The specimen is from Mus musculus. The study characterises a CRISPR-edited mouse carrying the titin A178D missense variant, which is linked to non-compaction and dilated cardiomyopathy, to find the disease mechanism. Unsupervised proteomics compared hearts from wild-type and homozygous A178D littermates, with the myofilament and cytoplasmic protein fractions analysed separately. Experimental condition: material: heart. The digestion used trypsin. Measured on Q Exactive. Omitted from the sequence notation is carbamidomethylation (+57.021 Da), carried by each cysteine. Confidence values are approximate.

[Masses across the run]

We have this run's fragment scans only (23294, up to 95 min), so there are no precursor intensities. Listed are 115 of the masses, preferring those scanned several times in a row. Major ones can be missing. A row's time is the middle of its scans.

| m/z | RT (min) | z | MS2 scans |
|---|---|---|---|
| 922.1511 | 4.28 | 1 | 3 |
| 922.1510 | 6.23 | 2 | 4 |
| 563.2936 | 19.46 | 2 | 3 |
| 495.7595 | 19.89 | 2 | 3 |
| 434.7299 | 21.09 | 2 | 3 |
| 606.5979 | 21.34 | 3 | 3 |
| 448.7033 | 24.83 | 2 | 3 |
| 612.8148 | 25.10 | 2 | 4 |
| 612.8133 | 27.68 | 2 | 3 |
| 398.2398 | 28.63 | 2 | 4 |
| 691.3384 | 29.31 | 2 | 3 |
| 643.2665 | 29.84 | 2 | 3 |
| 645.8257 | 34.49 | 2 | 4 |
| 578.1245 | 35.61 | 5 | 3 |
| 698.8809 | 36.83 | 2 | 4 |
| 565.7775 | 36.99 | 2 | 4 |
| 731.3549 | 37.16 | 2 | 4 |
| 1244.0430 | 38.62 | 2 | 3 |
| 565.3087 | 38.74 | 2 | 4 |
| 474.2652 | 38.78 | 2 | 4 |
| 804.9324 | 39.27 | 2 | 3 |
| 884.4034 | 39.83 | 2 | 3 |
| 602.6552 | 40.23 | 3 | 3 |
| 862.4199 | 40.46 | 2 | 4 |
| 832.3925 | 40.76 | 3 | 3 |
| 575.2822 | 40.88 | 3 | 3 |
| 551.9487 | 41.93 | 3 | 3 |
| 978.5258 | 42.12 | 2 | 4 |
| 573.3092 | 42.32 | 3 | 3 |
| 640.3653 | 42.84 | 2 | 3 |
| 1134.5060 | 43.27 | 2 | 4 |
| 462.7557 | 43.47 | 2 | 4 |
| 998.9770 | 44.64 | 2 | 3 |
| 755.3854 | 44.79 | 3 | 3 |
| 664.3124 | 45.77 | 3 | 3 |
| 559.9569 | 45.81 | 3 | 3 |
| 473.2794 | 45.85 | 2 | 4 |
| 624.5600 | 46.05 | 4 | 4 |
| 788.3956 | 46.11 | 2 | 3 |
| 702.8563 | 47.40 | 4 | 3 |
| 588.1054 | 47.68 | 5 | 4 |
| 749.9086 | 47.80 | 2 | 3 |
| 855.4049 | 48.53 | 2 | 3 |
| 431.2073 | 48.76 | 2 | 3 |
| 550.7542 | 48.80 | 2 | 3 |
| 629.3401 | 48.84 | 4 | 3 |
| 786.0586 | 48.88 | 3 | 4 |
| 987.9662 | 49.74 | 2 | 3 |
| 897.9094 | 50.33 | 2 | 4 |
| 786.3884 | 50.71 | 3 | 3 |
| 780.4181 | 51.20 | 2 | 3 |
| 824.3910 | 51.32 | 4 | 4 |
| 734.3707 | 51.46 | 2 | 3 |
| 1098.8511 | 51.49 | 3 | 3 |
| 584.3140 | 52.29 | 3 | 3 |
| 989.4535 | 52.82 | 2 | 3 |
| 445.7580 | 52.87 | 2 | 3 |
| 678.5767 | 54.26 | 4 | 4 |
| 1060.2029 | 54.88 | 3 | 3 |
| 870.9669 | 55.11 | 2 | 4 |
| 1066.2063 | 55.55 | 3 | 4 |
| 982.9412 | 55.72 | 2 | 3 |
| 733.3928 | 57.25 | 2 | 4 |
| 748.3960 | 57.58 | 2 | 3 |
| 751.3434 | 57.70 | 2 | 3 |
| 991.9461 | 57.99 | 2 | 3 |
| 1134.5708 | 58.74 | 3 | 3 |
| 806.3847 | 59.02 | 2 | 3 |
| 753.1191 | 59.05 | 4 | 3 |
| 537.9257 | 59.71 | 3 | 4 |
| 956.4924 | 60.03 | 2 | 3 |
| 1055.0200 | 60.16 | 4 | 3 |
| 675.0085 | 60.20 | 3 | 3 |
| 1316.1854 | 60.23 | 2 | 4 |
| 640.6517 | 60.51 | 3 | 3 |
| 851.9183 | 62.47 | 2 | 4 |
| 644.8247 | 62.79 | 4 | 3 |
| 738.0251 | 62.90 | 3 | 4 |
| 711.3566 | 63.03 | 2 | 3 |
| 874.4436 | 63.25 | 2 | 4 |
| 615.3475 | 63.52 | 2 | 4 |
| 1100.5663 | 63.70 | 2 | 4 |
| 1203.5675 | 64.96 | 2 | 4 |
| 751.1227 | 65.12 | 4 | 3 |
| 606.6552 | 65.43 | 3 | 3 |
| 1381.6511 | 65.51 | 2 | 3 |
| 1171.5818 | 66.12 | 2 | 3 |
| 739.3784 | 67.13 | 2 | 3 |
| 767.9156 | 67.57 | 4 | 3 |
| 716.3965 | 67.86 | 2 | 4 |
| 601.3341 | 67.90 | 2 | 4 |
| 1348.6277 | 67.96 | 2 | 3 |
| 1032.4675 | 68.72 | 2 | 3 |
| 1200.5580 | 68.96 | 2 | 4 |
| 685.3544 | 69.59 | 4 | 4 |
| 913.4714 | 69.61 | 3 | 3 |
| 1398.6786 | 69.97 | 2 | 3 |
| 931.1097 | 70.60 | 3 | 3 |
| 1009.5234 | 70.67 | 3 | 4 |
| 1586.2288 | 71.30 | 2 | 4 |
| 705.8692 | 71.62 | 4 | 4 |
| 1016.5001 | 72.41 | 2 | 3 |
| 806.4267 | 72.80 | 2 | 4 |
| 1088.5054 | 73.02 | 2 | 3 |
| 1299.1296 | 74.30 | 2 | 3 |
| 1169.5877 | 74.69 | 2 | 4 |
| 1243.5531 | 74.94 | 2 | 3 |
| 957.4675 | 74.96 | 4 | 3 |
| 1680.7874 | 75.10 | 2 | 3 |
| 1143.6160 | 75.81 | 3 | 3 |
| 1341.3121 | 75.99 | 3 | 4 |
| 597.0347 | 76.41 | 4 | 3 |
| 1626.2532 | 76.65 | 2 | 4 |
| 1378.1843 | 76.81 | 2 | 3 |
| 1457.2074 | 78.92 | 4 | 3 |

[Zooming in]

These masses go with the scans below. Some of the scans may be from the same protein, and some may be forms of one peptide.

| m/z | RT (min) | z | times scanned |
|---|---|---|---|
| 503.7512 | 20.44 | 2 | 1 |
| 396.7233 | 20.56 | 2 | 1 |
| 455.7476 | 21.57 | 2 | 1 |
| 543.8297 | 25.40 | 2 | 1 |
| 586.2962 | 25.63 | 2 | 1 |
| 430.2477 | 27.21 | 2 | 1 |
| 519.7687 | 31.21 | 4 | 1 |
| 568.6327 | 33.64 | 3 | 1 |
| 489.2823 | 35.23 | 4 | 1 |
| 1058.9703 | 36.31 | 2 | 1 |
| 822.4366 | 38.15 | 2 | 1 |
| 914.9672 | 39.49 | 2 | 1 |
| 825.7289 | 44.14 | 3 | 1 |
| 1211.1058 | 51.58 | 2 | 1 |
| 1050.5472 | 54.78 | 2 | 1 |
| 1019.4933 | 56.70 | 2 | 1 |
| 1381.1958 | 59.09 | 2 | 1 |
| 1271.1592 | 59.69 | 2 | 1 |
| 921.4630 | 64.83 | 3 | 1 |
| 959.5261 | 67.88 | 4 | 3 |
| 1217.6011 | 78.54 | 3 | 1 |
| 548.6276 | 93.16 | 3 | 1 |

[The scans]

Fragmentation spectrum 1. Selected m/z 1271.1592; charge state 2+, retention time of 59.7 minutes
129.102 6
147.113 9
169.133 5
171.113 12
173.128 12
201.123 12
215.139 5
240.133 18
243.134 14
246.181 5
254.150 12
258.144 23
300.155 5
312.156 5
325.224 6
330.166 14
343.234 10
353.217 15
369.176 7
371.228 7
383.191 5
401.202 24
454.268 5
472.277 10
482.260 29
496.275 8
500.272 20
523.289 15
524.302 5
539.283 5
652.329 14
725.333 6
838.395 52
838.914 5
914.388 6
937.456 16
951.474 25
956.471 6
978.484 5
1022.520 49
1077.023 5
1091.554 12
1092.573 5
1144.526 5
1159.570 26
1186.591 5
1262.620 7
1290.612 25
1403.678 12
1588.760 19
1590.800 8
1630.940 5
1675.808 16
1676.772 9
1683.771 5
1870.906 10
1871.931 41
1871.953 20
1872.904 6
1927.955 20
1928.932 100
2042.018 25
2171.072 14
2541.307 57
Peak assignments: y1-H2O = 129.102, y1 = 147.113, b2 = 171.113, int. SI-CO = 173.128, int. SI = 201.123, int. IE-CO = 215.139, b3-H2O = 240.133, int. IE = 243.134, y2 = 246.181, int. GPV = 254.150, b3 = 258.144, int. EIG = 300.155, int. SIE-H2O = 312.156, int. SIE = 330.166, a4 = 343.234, b4-H2O = 353.217, b4 = 371.228, int. ASIE = 401.202, a5 = 472.277, b5-H2O = 482.260, b5 = 500.272, y5 = 523.289, y6 = 652.329, y8 = 838.395, y9 = 951.474, y19-NH3^2 = 956.471, y10 = 1022.520, y21-H2O^2 = 1077.023, y11 = 1159.570, y12 = 1290.612, y15 = 1588.760, y16 = 1675.808, y18 = 1871.931, b19-H2O = 1871.953, y19 = 1928.932, y20 = 2042.018, y21 = 2171.072, p = 2541.307
Proposed sequence: VASIEIGPVSGQIMHAIGEEGGYVK, probability 99%

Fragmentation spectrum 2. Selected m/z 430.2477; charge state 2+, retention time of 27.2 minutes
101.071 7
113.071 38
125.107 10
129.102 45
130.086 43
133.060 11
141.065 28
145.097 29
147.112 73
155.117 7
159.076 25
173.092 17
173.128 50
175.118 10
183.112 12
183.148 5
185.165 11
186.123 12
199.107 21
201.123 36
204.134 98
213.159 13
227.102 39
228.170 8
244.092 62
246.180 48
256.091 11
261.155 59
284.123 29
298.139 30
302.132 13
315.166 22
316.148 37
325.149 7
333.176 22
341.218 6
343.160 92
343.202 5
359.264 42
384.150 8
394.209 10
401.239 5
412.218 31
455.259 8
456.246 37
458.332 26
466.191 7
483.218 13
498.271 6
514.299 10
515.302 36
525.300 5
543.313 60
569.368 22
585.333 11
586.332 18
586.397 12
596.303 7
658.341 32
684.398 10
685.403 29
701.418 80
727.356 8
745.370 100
Peak assignments: Q immonium = 101.071, y1-H2O = 129.102, y1-NH3 = 130.086, b2-H2O = 141.065, y1 = 147.112, b2 = 159.076, y2-H2O = 228.170, y2 = 246.180, b3-H2O = 256.091, int. QVL = 341.218, int. DQV = 343.160, y3 = 359.264, b4-H2O = 384.150, int. DQVL = 456.246, y4 = 458.332, b5-H2O = 483.218, y5-NH3 = 569.368, y5 = 586.397, b6-H2O = 596.303, y6 = 701.418
Proposed sequence: GTDQVLVK, probability 99%
Further peaks fit a co-eluting peptide: LSDIPEGK (2+), giving b2 = 201.123, y2 = 204.134, b3 = 316.148, y3 = 333.176, y5 = 543.313, y6 = 658.341, y7 = 745.370

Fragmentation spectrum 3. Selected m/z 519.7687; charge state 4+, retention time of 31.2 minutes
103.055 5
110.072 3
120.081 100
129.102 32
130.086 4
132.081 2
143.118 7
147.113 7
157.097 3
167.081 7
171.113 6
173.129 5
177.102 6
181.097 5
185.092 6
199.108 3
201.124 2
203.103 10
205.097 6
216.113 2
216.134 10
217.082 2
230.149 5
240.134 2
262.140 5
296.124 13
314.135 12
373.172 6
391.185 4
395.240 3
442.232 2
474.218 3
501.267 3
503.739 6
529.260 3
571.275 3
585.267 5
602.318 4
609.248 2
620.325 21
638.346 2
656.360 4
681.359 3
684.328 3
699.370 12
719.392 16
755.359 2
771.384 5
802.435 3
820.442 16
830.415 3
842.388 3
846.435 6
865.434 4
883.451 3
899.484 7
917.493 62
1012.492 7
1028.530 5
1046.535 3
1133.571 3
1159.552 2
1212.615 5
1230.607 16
Peak assignments: F immonium = 120.081, y1-H2O = 129.102, y1-NH3 = 130.086, int. GL-CO = 143.118, y1 = 147.113, int. PS-CO = 157.097, int. PS-H2O = 167.081, int. GL = 171.113, int. LS-CO = 173.129, a2 = 177.102, int. PT-H2O = 181.097, int. PS = 185.092, int. PT = 199.108, int. LS = 201.124, b2 = 205.097, int. SK = 216.134, int. SE = 217.082, int. TK = 230.149, y2 = 262.140, int. PSE-H2O = 296.124, int. PSE = 314.135, y3-H2O = 373.172, y3 = 391.185, int. KPSE = 442.232, int. TKED = 474.218, y4-H2O = 501.267, b11-H2O^2 = 571.275, y5-H2O = 602.318, y5 = 620.325, int. PTVTKE = 656.360, y6 = 719.392, y7-H2O = 802.435, y7 = 820.442, b8 = 846.435, y8-H2O = 899.484, y8 = 917.493, y9-H2O = 1028.530, y9 = 1046.535, y10 = 1133.571, y11-H2O = 1212.615
Proposed sequence: FGLSKPSEPSEPTVTKEDK, probability 99%

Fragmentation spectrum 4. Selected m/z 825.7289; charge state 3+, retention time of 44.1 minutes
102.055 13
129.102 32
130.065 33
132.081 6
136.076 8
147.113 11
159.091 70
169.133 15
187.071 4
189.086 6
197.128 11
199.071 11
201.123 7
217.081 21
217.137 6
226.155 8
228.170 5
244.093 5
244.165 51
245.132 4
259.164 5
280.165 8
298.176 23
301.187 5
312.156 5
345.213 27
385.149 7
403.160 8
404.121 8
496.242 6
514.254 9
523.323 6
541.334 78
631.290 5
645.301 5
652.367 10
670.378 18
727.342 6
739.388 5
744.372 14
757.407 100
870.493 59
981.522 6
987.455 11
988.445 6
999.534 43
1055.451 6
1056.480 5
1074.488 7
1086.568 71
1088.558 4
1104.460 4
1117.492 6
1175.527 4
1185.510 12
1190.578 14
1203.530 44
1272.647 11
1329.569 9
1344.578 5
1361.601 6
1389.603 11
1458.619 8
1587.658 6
Peak assignments: E immonium = 102.055, y1-H2O = 129.102, y1 = 147.113, W immonium = 159.091, int. PV-CO = 169.133, int. GE = 187.071, int. ES-CO = 189.086, int. PV = 197.128, int. ES-H2O = 199.071, int. IS = 201.123, int. ES = 217.081, y2-H2O = 226.155, b2 = 228.170, int. EN = 244.093, y2 = 244.165, int. PVT-H2O = 280.165, int. PVT = 298.176, y3 = 345.213, int. SEW-H2O = 385.149, int. SEW = 403.160, int. CEN = 404.121, y5-H2O = 523.323, y5 = 541.334, b5 = 631.290, y6-H2O = 652.367, y6 = 670.378, b6-NH3 = 727.342, b6 = 744.372, y7 = 757.407, y8 = 870.493, y9-H2O = 981.522, b9 = 987.455, y9 = 999.534, b10-H2O = 1056.480, b10 = 1074.488, y10 = 1086.568, a11 = 1175.527, b11-H2O = 1185.510, b11 = 1203.530, y11 = 1272.647, b12 = 1389.603, b13-H2O = 1458.619, b14-H2O = 1587.658
Proposed sequence: VKCENLGGESEWSEISEPVTPK, probability 99%

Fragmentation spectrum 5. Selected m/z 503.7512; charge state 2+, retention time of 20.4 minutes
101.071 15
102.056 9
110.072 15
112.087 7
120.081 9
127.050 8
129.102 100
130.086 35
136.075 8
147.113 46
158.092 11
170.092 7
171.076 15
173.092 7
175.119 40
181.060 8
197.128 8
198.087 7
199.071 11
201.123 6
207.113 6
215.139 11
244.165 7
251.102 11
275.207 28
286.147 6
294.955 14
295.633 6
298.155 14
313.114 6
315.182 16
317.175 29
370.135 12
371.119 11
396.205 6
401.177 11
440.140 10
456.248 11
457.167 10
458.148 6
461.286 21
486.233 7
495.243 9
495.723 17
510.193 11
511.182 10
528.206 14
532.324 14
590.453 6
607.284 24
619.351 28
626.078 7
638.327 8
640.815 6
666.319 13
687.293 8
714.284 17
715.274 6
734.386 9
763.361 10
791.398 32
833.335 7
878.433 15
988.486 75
Peak assignments: a1 = 101.071, y1-H2O = 129.102, y1-NH3 = 130.086, y1 = 147.113, b2-H2O = 198.087, b2-NH3 = 199.071, y2 = 275.207, b4-H2O = 370.135, b4-NH3 = 371.119, y7^2 = 396.205, b5-H2O = 457.167, b5-NH3 = 458.148, y3 = 461.286, p-NH3^2 = 495.243, b6-H2O = 528.206, y4 = 532.324, y5 = 619.351, b7-H2O = 714.284, b7-NH3 = 715.274, y6 = 734.386, y7 = 791.398, y8 = 878.433
Proposed sequence: QSGDSAWKK, probability 99%

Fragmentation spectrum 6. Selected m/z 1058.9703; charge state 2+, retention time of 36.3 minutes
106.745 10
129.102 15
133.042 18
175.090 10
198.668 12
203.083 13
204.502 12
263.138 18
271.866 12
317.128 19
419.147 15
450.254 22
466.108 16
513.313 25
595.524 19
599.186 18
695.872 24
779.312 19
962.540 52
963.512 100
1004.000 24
Peak assignments: y1-H2O = 129.102, a2 = 175.090, b2 = 203.083, b3 = 317.128, y4 = 450.254
Proposed sequence: AMNYDDEVDETREVTTTK, probability 60%

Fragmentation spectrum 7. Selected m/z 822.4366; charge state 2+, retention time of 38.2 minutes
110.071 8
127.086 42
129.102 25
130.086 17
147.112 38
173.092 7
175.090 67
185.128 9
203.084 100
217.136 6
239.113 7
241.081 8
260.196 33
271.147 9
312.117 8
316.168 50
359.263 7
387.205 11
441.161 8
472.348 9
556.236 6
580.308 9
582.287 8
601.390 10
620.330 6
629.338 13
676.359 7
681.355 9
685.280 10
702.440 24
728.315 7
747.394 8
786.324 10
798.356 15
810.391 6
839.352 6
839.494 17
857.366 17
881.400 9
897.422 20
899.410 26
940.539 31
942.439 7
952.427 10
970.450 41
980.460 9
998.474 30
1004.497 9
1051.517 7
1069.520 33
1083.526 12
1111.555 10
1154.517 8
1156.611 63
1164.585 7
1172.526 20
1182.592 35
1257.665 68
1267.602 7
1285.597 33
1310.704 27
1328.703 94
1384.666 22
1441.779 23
Peak assignments: H immonium = 110.071, y1-H2O = 129.102, y1-NH3 = 130.086, y1 = 147.112, int. AT = 173.092, a2 = 175.090, int. IA = 185.128, b2 = 203.084, int. TH = 239.113, y2 = 260.196, b3 = 316.168, y3 = 359.263, b4 = 387.205, y4 = 472.348, y5 = 601.390, y11-H2O^2 = 620.330, y11^2 = 629.338, y6 = 702.440, y7 = 839.494, y8 = 940.539, b9 = 942.439, b11-H2O = 1154.517, y10 = 1156.611, b11 = 1172.526, y11 = 1257.665, b12-H2O = 1267.602, b12 = 1285.597, y12-H2O = 1310.704, y12 = 1328.703, b13 = 1384.666, y13 = 1441.779
Proposed sequence: AMIATSETHTELVIK, probability 99%

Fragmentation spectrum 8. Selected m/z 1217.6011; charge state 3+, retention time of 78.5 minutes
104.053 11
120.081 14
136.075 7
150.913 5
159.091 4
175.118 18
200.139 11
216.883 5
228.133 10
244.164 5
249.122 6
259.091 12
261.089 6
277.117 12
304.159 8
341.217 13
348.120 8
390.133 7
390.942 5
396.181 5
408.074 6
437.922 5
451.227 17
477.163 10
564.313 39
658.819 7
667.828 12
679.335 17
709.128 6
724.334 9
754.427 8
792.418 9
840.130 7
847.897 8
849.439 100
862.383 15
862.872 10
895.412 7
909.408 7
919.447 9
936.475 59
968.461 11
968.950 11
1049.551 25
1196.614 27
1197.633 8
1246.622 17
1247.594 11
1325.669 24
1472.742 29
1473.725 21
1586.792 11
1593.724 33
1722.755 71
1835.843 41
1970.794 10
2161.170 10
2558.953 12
Peak assignments: M immonium = 104.053, F immonium = 120.081, Y immonium = 136.075, y1 = 175.118, a2 = 200.139, b2 = 228.133, int. FE-CO = 249.122, int. EE = 259.091, int. ME = 261.089, int. FE = 277.117, y2 = 304.159, b3 = 341.217, int. ESM = 348.120, int. MEE = 390.133, y3 = 451.227, int. ESME = 477.163, y4 = 564.313, b11-NH3^2 = 658.819, y5 = 679.335, b12-NH3^2 = 724.334, b6 = 754.427, y6 = 792.418, y7 = 849.439, b15-H2O^2 = 909.408, y8-NH3 = 919.447, y8 = 936.475, y9 = 1049.551, y10 = 1196.614, b10 = 1246.622, y11 = 1325.669, y12 = 1472.742, b13 = 1593.724, b14 = 1722.755, b15 = 1835.843
Proposed sequence: NILYLHESFESMEELVMIFEFISGLDIFER, probability 99%

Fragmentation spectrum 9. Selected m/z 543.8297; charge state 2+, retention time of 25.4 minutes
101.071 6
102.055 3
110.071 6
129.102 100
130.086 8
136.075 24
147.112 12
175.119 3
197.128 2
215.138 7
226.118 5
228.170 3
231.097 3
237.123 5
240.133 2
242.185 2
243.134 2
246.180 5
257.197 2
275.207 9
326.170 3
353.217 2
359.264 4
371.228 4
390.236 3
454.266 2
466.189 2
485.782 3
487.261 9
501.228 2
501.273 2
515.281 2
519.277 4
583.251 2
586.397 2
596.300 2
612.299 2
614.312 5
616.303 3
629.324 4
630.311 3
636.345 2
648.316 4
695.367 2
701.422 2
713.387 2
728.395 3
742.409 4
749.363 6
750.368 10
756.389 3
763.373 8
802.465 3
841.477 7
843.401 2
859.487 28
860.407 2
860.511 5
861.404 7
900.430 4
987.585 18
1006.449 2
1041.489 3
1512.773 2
Against scan 2, this peptide measures about 227.16 Da heavier. Recurring here: that scan's y1, y2, y3, y5 and y6.
Peak assignments: Q immonium = 101.071, y1-H2O = 129.102, y1-NH3 = 130.086, y1 = 147.112, b2 = 228.170, y2 = 246.180, a3 = 257.197, y3 = 359.264, y9-NH3^2 = 485.782, y5 = 586.397, b6-NH3 = 612.299, b6 = 629.324, y6 = 701.422, b7 = 728.395, y7 = 802.465, b8 = 841.477, y8 = 859.487, y9 = 987.585
Proposed sequence: VKGTDQVLVK, probability 99%
Further peaks fit a co-eluting peptide: IKELTYQTEEDKK (3+), giving b2 = 242.185, y2 = 275.207, b3 = 371.228, y3 = 390.236, y4 = 519.277, y5 = 648.316, y6 = 749.363

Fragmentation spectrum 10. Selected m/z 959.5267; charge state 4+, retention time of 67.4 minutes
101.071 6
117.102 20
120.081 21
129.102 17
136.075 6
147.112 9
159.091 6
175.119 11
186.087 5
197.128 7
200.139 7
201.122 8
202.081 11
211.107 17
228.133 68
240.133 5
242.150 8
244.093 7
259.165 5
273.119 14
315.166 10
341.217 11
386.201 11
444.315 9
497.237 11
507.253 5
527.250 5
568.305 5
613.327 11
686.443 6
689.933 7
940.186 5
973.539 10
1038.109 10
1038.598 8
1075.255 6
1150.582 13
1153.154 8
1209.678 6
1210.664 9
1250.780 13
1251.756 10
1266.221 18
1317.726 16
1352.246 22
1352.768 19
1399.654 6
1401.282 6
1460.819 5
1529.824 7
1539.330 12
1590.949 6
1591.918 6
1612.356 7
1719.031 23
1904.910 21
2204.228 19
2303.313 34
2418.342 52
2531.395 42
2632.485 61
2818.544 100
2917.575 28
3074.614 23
Peak assignments: Q immonium = 101.071, F immonium = 120.081, y1-H2O = 129.102, y1 = 147.112, int. NA = 186.087, a2 = 200.139, int. LS = 201.122, int. SN = 202.081, b2-NH3 = 211.107, b2 = 228.133, int. QL = 242.150, int. QD = 244.093, int. SNA = 273.119, int. LSN = 315.166, b3 = 341.217, int. LSNA = 386.201, y4 = 444.315, b6 = 613.327, y6 = 686.443, y13^2 = 689.933, y26^3 = 940.186, y19^2 = 1038.109, y22^2 = 1209.678, y12 = 1250.780, y23^2 = 1266.221, y25^2 = 1352.246, y26-NH3^2 = 1401.282, y29-NH3^2 = 1529.824, y15 = 1590.949, y16 = 1719.031, y20 = 2204.228, y21 = 2303.313, y22 = 2418.342, y23 = 2531.395, y24 = 2632.485, y26 = 2818.544, y27 = 2917.575
Proposed sequence: VQLSNAFGTVDATLDVEIQDKPDKPTGPIVIEALLK, probability 99%

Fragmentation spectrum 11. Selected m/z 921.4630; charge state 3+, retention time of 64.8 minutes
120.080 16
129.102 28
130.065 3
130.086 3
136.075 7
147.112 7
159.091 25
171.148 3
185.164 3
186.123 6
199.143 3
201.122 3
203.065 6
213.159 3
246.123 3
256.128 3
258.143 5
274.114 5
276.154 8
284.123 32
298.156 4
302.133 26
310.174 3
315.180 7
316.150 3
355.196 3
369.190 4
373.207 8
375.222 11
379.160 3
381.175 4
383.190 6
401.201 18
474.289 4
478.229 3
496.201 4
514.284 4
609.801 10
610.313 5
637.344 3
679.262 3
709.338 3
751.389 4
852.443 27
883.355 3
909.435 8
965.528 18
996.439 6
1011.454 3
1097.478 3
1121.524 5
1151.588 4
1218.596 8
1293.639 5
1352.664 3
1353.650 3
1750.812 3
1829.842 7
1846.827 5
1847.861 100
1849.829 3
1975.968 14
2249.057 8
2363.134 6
Peak assignments: y1-H2O = 129.102, y2-NH3^2 = 130.065, y1-NH3 = 130.086, Y immonium = 136.075, y1 = 147.112, W immonium = 159.091, int. VV-CO = 171.148, int. VI-CO = 185.164, int. VV = 199.143, int. IS = 201.122, b2 = 203.065, int. VI = 213.159, y2-H2O = 258.143, y2 = 276.154, b3-H2O = 284.123, b3 = 302.133, y5-H2O^2 = 310.174, int. WK = 315.180, a4 = 373.207, y3 = 375.222, int. TNY = 379.160, int. PPAD = 381.175, b4-H2O = 383.190, b4 = 401.201, y4 = 474.289, int. TNYV = 478.229, int. PPADD = 496.201, b5 = 514.284, y5 = 637.344, y6 = 751.389, y7 = 852.443, y8 = 965.528, y9 = 1151.588, y12 = 1352.664, y16 = 1750.812, y17-H2O = 1829.842, y17 = 1847.861, y18 = 1975.968, y20 = 2249.057
Proposed sequence: N(+0.98)SVVISWKPPADDGGSWITNYVVEK, probability 98%

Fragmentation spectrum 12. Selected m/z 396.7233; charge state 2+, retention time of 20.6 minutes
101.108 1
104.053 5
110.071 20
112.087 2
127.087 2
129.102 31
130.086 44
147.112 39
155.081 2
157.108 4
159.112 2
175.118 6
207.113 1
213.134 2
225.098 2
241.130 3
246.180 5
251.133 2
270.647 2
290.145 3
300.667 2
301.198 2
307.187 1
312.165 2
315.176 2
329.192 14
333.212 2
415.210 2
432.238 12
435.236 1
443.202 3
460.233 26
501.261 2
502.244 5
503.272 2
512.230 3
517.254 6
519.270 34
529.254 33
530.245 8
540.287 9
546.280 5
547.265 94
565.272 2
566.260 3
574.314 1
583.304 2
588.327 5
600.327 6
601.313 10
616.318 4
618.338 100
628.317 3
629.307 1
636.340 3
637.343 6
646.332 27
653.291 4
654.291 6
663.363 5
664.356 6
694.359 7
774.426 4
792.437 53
Peak assignments: K immonium = 101.108, M immonium = 104.053, R-NH3 immonium = 112.087, y1-H2O = 129.102, y1-NH3 = 130.086, y1 = 147.112, b2-NH3 = 241.130, y2 = 246.180, a3 = 301.198, b3-NH3 = 312.165, b3 = 329.192, y3 = 333.212, a4 = 432.238, b4-NH3 = 443.202, b4 = 460.233, a5 = 519.270, b5-H2O = 529.254, b5 = 547.265, a6 = 618.338, b6-H2O = 628.317, b6-NH3 = 629.307, y6 = 636.340, b6 = 646.332, p = 792.437
Proposed sequence: RTAMSVK, probability 99%

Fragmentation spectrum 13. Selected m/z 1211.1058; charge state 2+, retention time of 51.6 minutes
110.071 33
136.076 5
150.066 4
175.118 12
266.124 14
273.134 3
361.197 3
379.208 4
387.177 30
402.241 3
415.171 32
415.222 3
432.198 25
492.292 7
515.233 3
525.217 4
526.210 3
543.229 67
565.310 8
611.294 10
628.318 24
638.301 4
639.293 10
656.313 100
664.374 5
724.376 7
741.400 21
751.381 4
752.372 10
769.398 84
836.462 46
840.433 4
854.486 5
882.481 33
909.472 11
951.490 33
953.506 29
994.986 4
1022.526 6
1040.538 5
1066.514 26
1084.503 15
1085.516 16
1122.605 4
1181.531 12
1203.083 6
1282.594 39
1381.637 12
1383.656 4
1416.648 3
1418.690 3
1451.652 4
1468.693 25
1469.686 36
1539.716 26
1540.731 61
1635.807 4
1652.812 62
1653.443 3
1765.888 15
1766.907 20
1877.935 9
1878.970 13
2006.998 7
Peak assignments: H immonium = 110.071, Y immonium = 136.076, y1 = 175.118, int. HQ = 266.124, int. HQL = 379.208, a4 = 387.177, y3 = 402.241, b4 = 415.171, int. HQLI = 492.292, a5 = 515.233, b5-H2O = 525.217, b5-NH3 = 526.210, b5 = 543.229, y4 = 565.310, a6 = 628.318, b6-H2O = 638.301, b6-NH3 = 639.293, b6 = 656.313, y5 = 664.374, a7 = 741.400, b7-H2O = 751.381, b7-NH3 = 752.372, b7 = 769.398, y7 = 836.462, a8 = 854.486, b8 = 882.481, y8 = 951.490, b9 = 953.506, b10-H2O = 1022.526, b10 = 1040.538, y9 = 1066.514, b11-NH3 = 1122.605, y10 = 1181.531, y11 = 1282.594, y12 = 1381.637, y13-NH3 = 1451.652, y13 = 1468.693, y13 M+1 = 1469.686, y14 = 1539.716, y15 = 1652.812, y16 = 1765.888, y17 = 1878.970
Proposed sequence: GGYHQLIIASVTDDDATVYQVR, probability 99%

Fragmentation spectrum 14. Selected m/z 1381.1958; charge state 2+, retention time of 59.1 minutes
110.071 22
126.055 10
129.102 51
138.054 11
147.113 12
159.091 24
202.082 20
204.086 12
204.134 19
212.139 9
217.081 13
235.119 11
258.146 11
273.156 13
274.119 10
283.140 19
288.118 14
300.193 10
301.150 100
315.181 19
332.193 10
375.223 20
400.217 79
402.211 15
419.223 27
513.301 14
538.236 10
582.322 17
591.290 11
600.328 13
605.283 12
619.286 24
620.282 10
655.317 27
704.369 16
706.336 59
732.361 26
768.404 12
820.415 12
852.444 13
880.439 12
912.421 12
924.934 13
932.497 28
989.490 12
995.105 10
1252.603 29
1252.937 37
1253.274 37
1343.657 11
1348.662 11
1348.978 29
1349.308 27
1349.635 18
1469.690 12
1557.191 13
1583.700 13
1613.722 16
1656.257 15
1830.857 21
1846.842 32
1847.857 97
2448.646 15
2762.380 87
Relative to scan 11, the neutral mass is about 0.99 Da lighter. Recurring here: that scan's y1, y3 and y7. Moved by the same mass: that scan's b2 to 202.082, b3 to 301.150, b4 to 400.217, b5 to 513.301.
Peak assignments: y1-H2O = 129.102, y1 = 147.113, W immonium = 159.091, b2 = 202.082, y2-H2O = 258.146, a3 = 273.156, b3-H2O = 283.140, int. VIS = 300.193, b3 = 301.150, y3 = 375.223, b4 = 400.217, int. SWK = 402.211, b5 = 513.301, b6-H2O = 582.322, b6 = 600.328, b7-H2O = 768.404, y7 = 852.444, y17-NH3 = 1830.857
Proposed sequence: NSVVISWKPPADDGGSWITNYVVEK, probability 90%

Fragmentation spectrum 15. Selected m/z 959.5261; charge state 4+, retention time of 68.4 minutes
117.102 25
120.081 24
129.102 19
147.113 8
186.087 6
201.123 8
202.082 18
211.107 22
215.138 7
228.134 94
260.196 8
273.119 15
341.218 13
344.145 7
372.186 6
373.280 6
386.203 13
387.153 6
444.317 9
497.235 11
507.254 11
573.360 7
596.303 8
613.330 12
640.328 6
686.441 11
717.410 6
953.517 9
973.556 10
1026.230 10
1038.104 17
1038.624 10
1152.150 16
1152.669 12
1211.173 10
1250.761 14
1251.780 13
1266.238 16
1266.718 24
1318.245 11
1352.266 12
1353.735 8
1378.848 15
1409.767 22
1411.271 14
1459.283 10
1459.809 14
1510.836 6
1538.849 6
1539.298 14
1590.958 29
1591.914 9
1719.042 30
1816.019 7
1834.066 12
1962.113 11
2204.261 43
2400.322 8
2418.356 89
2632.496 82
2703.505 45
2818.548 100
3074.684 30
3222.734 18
Same precursor as scan 10. Recurring here: scan 10's y16, y19^2, y20, y22, y23^2, y24, y25^2 and y26.
Peak assignments: F immonium = 120.081, y1-H2O = 129.102, y1 = 147.113, int. NA = 186.087, int. LS = 201.123, int. SN = 202.082, b2-NH3 = 211.107, int. TL = 215.138, b2 = 228.134, y2 = 260.196, int. SNA = 273.119, b3 = 341.218, int. DVE = 344.145, int. QDK = 372.186, y3 = 373.280, int. LSNA = 386.203, y4 = 444.317, y5 = 573.360, b6-NH3 = 596.303, b6 = 613.330, y6 = 686.441, y19^2 = 1038.104, y21^2 = 1152.150, y12 = 1250.761, y23^2 = 1266.238, y25^2 = 1352.266, y13 = 1378.848, y26^2 = 1409.767, y27^2 = 1459.283, y15 = 1590.958, y16 = 1719.042, y17 = 1834.066, y18 = 1962.113, y20 = 2204.261, y22-H2O = 2400.322, y22 = 2418.356, y24 = 2632.496, y25 = 2703.505, y26 = 2818.548, y30 = 3222.734
Proposed sequence: VQLSNAFGTVDATLDVEIQDKPDKPTGPIVIEALLK, probability 99%

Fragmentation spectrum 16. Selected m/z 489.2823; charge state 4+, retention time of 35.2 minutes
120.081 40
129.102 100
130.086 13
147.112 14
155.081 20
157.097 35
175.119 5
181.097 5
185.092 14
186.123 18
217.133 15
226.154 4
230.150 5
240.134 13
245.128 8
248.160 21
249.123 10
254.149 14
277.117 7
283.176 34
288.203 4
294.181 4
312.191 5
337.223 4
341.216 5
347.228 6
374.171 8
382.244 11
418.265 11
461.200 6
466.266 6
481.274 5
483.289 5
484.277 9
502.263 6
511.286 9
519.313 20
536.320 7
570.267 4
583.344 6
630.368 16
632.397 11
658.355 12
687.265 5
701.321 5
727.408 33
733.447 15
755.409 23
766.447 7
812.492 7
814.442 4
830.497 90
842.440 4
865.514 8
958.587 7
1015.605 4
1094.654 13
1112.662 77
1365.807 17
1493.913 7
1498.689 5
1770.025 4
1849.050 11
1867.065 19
Peak assignments: F immonium = 120.081, y1-H2O = 129.102, y1-NH3 = 130.086, y1 = 147.112, int. PG = 155.081, a2 = 157.097, b2 = 185.092, int. GK = 186.123, int. PF-CO = 217.133, int. KP = 226.154, y2-H2O = 230.150, int. PF = 245.128, y2 = 248.160, int. FE-CO = 249.123, int. PGV = 254.149, int. FE = 277.117, int. KPG = 283.176, int. PTI-H2O = 294.181, int. PTI = 312.191, y3 = 347.228, int. PFE = 374.171, int. KPGV = 382.244, y4 = 418.265, b4 = 461.200, int. PGKPT = 481.274, int. PTITA = 484.277, int. PFEK = 502.263, y5 = 519.313, int. PGVPGK = 536.320, int. PTITAV = 583.344, y6 = 632.397, y7 = 733.447, y8-H2O = 812.492, a8 = 814.442, y8 = 830.497, b8 = 842.440, y9 = 958.587, y10 = 1015.605, y11-H2O = 1094.654, y11 = 1112.662, y14 = 1365.807, y15 = 1493.913, y17 = 1770.025, y18-H2O = 1849.050, y18 = 1867.065
Proposed sequence: SPFEKPGVPGKPTITAVTK, probability 99%

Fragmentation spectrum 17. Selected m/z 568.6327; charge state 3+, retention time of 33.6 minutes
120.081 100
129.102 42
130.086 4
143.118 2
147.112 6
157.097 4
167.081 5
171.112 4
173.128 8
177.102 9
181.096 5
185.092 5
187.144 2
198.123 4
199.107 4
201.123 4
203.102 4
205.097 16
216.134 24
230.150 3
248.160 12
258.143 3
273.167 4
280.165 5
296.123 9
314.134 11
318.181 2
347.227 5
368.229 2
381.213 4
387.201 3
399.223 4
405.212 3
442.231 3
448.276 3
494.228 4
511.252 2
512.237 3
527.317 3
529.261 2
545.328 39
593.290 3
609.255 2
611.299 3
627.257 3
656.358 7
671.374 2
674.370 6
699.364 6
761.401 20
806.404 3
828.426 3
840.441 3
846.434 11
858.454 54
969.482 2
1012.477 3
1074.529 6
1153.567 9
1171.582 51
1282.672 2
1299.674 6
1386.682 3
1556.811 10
Relative to scan 3, this peptide measures about 372.17 Da lighter. Recurring here: scan 3's b2, b8 and y1. Moved by the same mass: scan 3's y5 to 248.160 (y2 here), y6 to 347.227 (y3 here), y7 to 448.276 (y4 here), y8 to 545.328 (y5 here), y9 to 674.370 (y6 here).
Peak assignments: F immonium = 120.081, y1-H2O = 129.102, y1-NH3 = 130.086, int. GL-CO = 143.118, y1 = 147.112, int. PS-CO = 157.097, int. PS-H2O = 167.081, int. GL = 171.112, int. LS-CO = 173.128, a2 = 177.102, int. PT-H2O = 181.096, int. PS = 185.092, int. SK-H2O = 198.123, int. PT = 199.107, int. LS = 201.123, b2 = 205.097, int. SK = 216.134, y2-H2O = 230.150, y2 = 248.160, int. GLS = 258.143, y5^2 = 273.167, int. PSE-H2O = 296.123, int. PSE = 314.134, b3 = 318.181, y3 = 347.227, b4-H2O = 387.201, int. PTVT = 399.223, b4 = 405.212, int. KPSE = 442.231, y4 = 448.276, int. PSEPT = 512.237, y5-H2O = 527.317, y5 = 545.328, int. PSEPTV = 611.299, int. PSEPSE = 627.257, y6-H2O = 656.358, y6 = 674.370, y7 = 761.401, b8-H2O = 828.426, y8-H2O = 840.441, b8 = 846.434, y8 = 858.454, y9-H2O = 969.482, y10 = 1074.529, y11-H2O = 1153.567, y11 = 1171.582, y12 = 1299.674, y15 = 1556.811
Proposed sequence: FGLSKPSEPSEPTVTK, probability 99%

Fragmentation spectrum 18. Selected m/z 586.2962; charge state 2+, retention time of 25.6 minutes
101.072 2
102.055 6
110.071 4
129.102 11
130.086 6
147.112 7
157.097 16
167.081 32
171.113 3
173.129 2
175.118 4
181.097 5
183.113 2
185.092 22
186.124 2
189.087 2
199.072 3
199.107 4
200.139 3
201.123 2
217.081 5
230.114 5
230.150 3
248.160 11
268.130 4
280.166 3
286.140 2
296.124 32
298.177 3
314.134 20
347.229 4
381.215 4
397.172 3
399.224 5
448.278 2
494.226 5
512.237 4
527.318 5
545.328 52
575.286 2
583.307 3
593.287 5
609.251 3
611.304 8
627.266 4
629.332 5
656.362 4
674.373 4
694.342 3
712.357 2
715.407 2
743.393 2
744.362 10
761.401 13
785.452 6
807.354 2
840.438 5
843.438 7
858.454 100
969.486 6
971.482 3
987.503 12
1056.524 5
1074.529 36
Compared with scan 17, the neutral mass is about 532.30 Da lighter. The peaks in common include scan 17's y2, y3, y4, y5, y6, y7, y8 and y10. Shifted by that mass: that scan's b8 to 314.134 (b3 here).
Peak assignments: E immonium = 102.055, y1-H2O = 129.102, y1-NH3 = 130.086, y1 = 147.112, a2 = 157.097, b2-H2O = 167.081, int. PT-CO = 171.113, int. TV-CO = 173.129, int. PT-H2O = 181.097, int. TV-H2O = 183.113, b2 = 185.092, int. SE-CO = 189.087, int. SE-H2O = 199.072, int. PT = 199.107, int. TV = 201.123, int. SE = 217.081, y2-H2O = 230.150, y2 = 248.160, int. PTV-H2O = 280.166, a3 = 286.140, b3-H2O = 296.124, int. PTV = 298.177, b3 = 314.134, y3 = 347.229, int. PTVT = 399.224, y4 = 448.278, int. PSEPT = 512.237, y5-H2O = 527.318, y5 = 545.328, b6-H2O = 609.251, int. PSEPTV = 611.304, b6 = 627.266, y6-H2O = 656.362, y6 = 674.373, y7-H2O = 743.393, y7 = 761.401, b8-H2O = 807.354, y8-H2O = 840.438, y8 = 858.454, y9-H2O = 969.486, y9 = 987.503, y10-H2O = 1056.524, y10 = 1074.529
Proposed sequence: PSEPSEPTVTK, probability 99%

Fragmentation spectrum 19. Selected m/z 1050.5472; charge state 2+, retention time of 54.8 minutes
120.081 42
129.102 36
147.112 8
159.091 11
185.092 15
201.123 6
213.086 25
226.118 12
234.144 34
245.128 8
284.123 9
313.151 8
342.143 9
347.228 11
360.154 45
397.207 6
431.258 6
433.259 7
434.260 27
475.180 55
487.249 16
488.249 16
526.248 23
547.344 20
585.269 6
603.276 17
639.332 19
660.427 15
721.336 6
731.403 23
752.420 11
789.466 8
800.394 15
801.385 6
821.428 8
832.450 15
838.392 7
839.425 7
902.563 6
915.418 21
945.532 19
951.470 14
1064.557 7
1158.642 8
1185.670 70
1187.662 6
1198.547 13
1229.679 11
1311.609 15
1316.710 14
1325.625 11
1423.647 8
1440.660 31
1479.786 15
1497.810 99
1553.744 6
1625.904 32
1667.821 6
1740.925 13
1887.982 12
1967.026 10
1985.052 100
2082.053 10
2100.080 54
Peak assignments: F immonium = 120.081, y1-H2O = 129.102, y1 = 147.112, a2 = 185.092, int. LS = 201.123, b2 = 213.086, int. QP = 226.118, y2 = 234.144, int. PF = 245.128, int. PGE = 284.123, int. PSQ = 313.151, b3-H2O = 342.143, y3 = 347.228, b3 = 360.154, int. PGEL = 397.207, y4 = 434.260, b4 = 475.180, int. PFDK = 488.249, b10-H2O^2 = 526.248, y5 = 547.344, b5-H2O = 585.269, b5 = 603.276, int. PGELEI = 639.332, y6 = 660.427, y7 = 789.466, b8 = 915.418, y11 = 1185.670, b12 = 1311.609, b13 = 1440.660, y14 = 1497.810, b14 = 1553.744, y15 = 1625.904, y16 = 1740.925, y18-H2O = 1967.026, y18 = 1985.052, p = 2100.080
Proposed sequence: DPFDKPSQPGELEILSISK, probability 99%

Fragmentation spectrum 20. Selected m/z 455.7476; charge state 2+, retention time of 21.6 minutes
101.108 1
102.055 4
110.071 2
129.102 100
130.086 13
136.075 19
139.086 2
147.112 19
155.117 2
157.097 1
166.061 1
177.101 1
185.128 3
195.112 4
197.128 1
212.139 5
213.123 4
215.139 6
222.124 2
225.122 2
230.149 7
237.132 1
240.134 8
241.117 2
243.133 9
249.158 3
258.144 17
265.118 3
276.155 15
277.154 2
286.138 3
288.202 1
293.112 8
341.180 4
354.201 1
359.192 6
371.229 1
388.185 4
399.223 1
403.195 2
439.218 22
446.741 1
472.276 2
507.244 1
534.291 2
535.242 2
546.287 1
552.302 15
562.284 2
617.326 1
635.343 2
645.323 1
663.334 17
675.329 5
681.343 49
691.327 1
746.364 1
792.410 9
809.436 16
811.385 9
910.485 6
Peak assignments: K immonium = 101.108, E immonium = 102.055, y1-H2O = 129.102, y1-NH3 = 130.086, Y immonium = 136.075, y1 = 147.112, b2-H2O = 212.139, b2-NH3 = 213.123, int. EL-CO = 215.139, int. EL-H2O = 225.122, b2 = 230.149, int. EL = 243.133, int. LY-CO = 249.158, y2-H2O = 258.144, int. YE-CO = 265.118, y2 = 276.155, int. LY = 277.154, int. YE = 293.112, b3 = 359.192, int. KEL = 371.229, y3 = 439.218, p-H2O^2 = 446.741, b4 = 472.276, y4-H2O = 534.291, int. ELYE = 535.242, y4 = 552.302, b5-H2O = 617.326, b5 = 635.343, y5-H2O = 663.334, y5 = 681.343, b6-H2O = 746.364, y6-NH3 = 792.410, y6 = 809.436, p = 910.485
Proposed sequence: TKELYEK, probability 99%

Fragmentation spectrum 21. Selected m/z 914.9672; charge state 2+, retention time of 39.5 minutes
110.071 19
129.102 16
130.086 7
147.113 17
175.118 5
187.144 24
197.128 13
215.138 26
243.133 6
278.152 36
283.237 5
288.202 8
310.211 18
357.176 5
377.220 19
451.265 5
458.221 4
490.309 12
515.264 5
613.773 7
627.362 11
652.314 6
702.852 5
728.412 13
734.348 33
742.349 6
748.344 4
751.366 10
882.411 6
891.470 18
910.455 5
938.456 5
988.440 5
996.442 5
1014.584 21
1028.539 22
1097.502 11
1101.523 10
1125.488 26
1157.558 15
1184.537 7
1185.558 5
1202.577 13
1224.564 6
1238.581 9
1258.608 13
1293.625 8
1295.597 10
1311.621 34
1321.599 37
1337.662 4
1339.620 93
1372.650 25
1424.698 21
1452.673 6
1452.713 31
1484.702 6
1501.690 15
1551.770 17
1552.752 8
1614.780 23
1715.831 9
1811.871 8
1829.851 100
Peak assignments: H immonium = 110.071, y1-H2O = 129.102, y1-NH3 = 130.086, y1 = 147.113, a2 = 187.144, b2-H2O = 197.128, b2 = 215.138, int. IE = 243.133, y2 = 278.152, b3-H2O = 310.211, int. IEN = 357.176, y3 = 377.220, int. THLV = 451.265, int. TIEN = 458.221, y4 = 490.309, y5 = 627.362, y6 = 728.412, y12-H2O^2 = 742.349, y12^2 = 751.366, y7 = 891.470, a8 = 910.455, b8 = 938.456, y8 = 1028.539, b9 = 1101.523, y9 = 1157.558, b10-H2O = 1184.537, b10-NH3 = 1185.558, b10 = 1202.577, y10 = 1258.608, a11 = 1311.621, b11-H2O = 1321.599, b11 = 1339.620, y11 = 1372.650, b12 = 1452.713, y12-NH3 = 1484.702, y12 = 1501.690, b13 = 1551.770, y13 = 1614.780, y14 = 1715.831
Proposed sequence: ITIENTEHYTHLVMK, probability 99%

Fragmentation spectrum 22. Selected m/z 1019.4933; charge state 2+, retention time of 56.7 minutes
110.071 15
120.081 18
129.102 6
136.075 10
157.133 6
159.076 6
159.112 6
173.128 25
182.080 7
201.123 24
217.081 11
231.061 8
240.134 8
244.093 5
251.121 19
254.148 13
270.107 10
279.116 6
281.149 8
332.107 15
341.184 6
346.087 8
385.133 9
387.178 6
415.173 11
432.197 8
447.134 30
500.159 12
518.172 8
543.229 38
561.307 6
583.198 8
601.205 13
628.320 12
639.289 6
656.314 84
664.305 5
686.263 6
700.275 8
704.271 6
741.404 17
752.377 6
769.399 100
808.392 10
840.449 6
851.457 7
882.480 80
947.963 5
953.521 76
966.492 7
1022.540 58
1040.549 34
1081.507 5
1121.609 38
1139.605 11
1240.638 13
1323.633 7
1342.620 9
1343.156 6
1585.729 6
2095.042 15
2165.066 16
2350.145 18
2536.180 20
Relative to scan 13, the neutral mass is about 383.22 Da lighter. Recurring here: scan 13's b4, b5, b6, b7, b8, b9 and b10. Shifted by that mass: that scan's y4 to 182.080 (y1 here), y5 to 281.149 (y2 here).
Peak assignments: H immonium = 110.071, Y immonium = 136.075, int. AS = 159.076, int. VT-CO = 173.128, y1 = 182.080, int. VT = 201.123, int. TD = 217.081, int. DD = 231.061, y2 = 281.149, int. TDD = 332.107, int. DDD = 346.087, a4 = 387.178, b4 = 415.173, int. TDDD = 447.134, b5 = 543.229, b11-H2O^2 = 561.307, a6 = 628.320, b6-NH3 = 639.289, b6 = 656.314, a7 = 741.404, b7-NH3 = 752.377, b7 = 769.399, b8 = 882.480, b9 = 953.521, b10-H2O = 1022.540, b10 = 1040.549, b11-H2O = 1121.609, b11 = 1139.605, b15 = 1585.729
Proposed sequence: GGYHQLIIASVTDDDATVY, probability 99%

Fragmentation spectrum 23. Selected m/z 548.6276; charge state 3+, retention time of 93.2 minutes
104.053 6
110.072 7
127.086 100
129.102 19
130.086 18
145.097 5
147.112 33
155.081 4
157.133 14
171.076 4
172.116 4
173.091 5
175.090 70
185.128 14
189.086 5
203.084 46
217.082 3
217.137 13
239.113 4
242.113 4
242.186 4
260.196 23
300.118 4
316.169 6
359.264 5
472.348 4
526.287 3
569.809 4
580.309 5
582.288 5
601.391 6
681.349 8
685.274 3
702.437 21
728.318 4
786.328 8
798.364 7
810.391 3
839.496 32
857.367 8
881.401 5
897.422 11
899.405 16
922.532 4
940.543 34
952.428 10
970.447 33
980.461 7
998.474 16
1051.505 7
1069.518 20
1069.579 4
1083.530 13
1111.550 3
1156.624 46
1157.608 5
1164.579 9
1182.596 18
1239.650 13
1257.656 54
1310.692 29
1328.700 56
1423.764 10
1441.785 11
Same neutral mass as scan 7, in a different charge state, but 55 min later. Recurring here: that scan's y5, y6, y7, y8, y10, y11, y12 and y13.
Peak assignments: M immonium = 104.053, H immonium = 110.072, y1-H2O = 129.102, y1-NH3 = 130.086, int. AT-CO = 145.097, y1 = 147.112, int. AT-H2O = 155.081, int. IA-CO = 157.133, int. TS-H2O = 171.076, int. AT = 173.091, a2 = 175.090, int. IA = 185.128, int. TS = 189.086, b2 = 203.084, int. SE = 217.082, int. TH = 239.113, y2-H2O = 242.186, y2 = 260.196, b3 = 316.169, y3 = 359.264, y4 = 472.348, y9-H2O^2 = 526.287, y10-H2O^2 = 569.809, y5 = 601.391, y6 = 702.437, y7 = 839.496, y8-H2O = 922.532, y8 = 940.543, y9 = 1069.579, y10 = 1156.624, y11-H2O = 1239.650, y11 = 1257.656, y12-H2O = 1310.692, y12 = 1328.700, y13-H2O = 1423.764, y13 = 1441.785
Proposed sequence: AMIATSETHTELVIK, probability 99%

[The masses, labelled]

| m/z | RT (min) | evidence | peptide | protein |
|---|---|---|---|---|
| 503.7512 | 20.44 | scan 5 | QSGDSAWKK | Ttn |
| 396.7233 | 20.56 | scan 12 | RTAMSVK | Ttn |
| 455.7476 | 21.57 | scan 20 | TKELYEK | Ttn |
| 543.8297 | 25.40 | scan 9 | VKGTDQVLVK | Ttn |
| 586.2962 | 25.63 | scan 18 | PSEPSEPTVTK | Ttn |
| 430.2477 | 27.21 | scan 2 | GTDQVLVK | Ttn |
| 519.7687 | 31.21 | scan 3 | FGLSKPSEPSEPTVTKEDK | Ttn |
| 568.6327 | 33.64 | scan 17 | FGLSKPSEPSEPTVTK | Ttn |
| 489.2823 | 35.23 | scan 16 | SPFEKPGVPGKPTITAVTK | Ttn |
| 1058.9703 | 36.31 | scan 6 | AMNYDDEVDETREVTTTK (uncertain) | Ttn, if the peptide is right |
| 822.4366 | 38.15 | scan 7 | AMIATSETHTELVIK | Ttn |
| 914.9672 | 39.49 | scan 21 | ITIENTEHYTHLVMK | Ttn |
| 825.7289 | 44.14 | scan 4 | VKCENLGGESEWSEISEPVTPK | Ttn |
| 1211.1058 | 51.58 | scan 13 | GGYHQLIIASVTDDDATVYQVR | Ttn |
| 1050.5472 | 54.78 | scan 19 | DPFDKPSQPGELEILSISK | Ttn |
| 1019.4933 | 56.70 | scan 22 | GGYHQLIIASVTDDDATVY | Ttn |
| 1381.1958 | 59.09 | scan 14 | NSVVISWKPPADDGGSWITNYVVEK | Ttn |
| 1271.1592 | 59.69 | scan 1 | VASIEIGPVSGQIMHAIGEEGGYVK | Ttn |
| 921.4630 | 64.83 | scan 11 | N(+0.98)SVVISWKPPADDGGSWITNYVVEK | Ttn |
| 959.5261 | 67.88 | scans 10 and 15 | VQLSNAFGTVDATLDVEIQDKPDKPTGPIVIEALLK | Ttn |
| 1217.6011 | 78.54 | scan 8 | NILYLHESFESMEELVMIFEFISGLDIFER | Ttn |
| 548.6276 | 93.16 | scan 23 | AMIATSETHTELVIK | Ttn |

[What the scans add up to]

- Scans 1, 2, 3, 4, 5, 7, 8, 9, 10, 11, 12, 13, 14, 15, 16, 17, 18, 19, 20, 21, 22 and 23: 19 peptides of Titin (Ttn, A2ASS6). These scans cover residues 31970-31984, 32215-32233, 32260-32268, 32307-32313, 32464-32478, 32491-32551, 32609-32627, 32688-32709, 32771-32792, 32989-33007, 33033-33039, 33073-33082, 33095-33124 and 33351-33375 of its 35213 residues. Scan 6 may belong here too.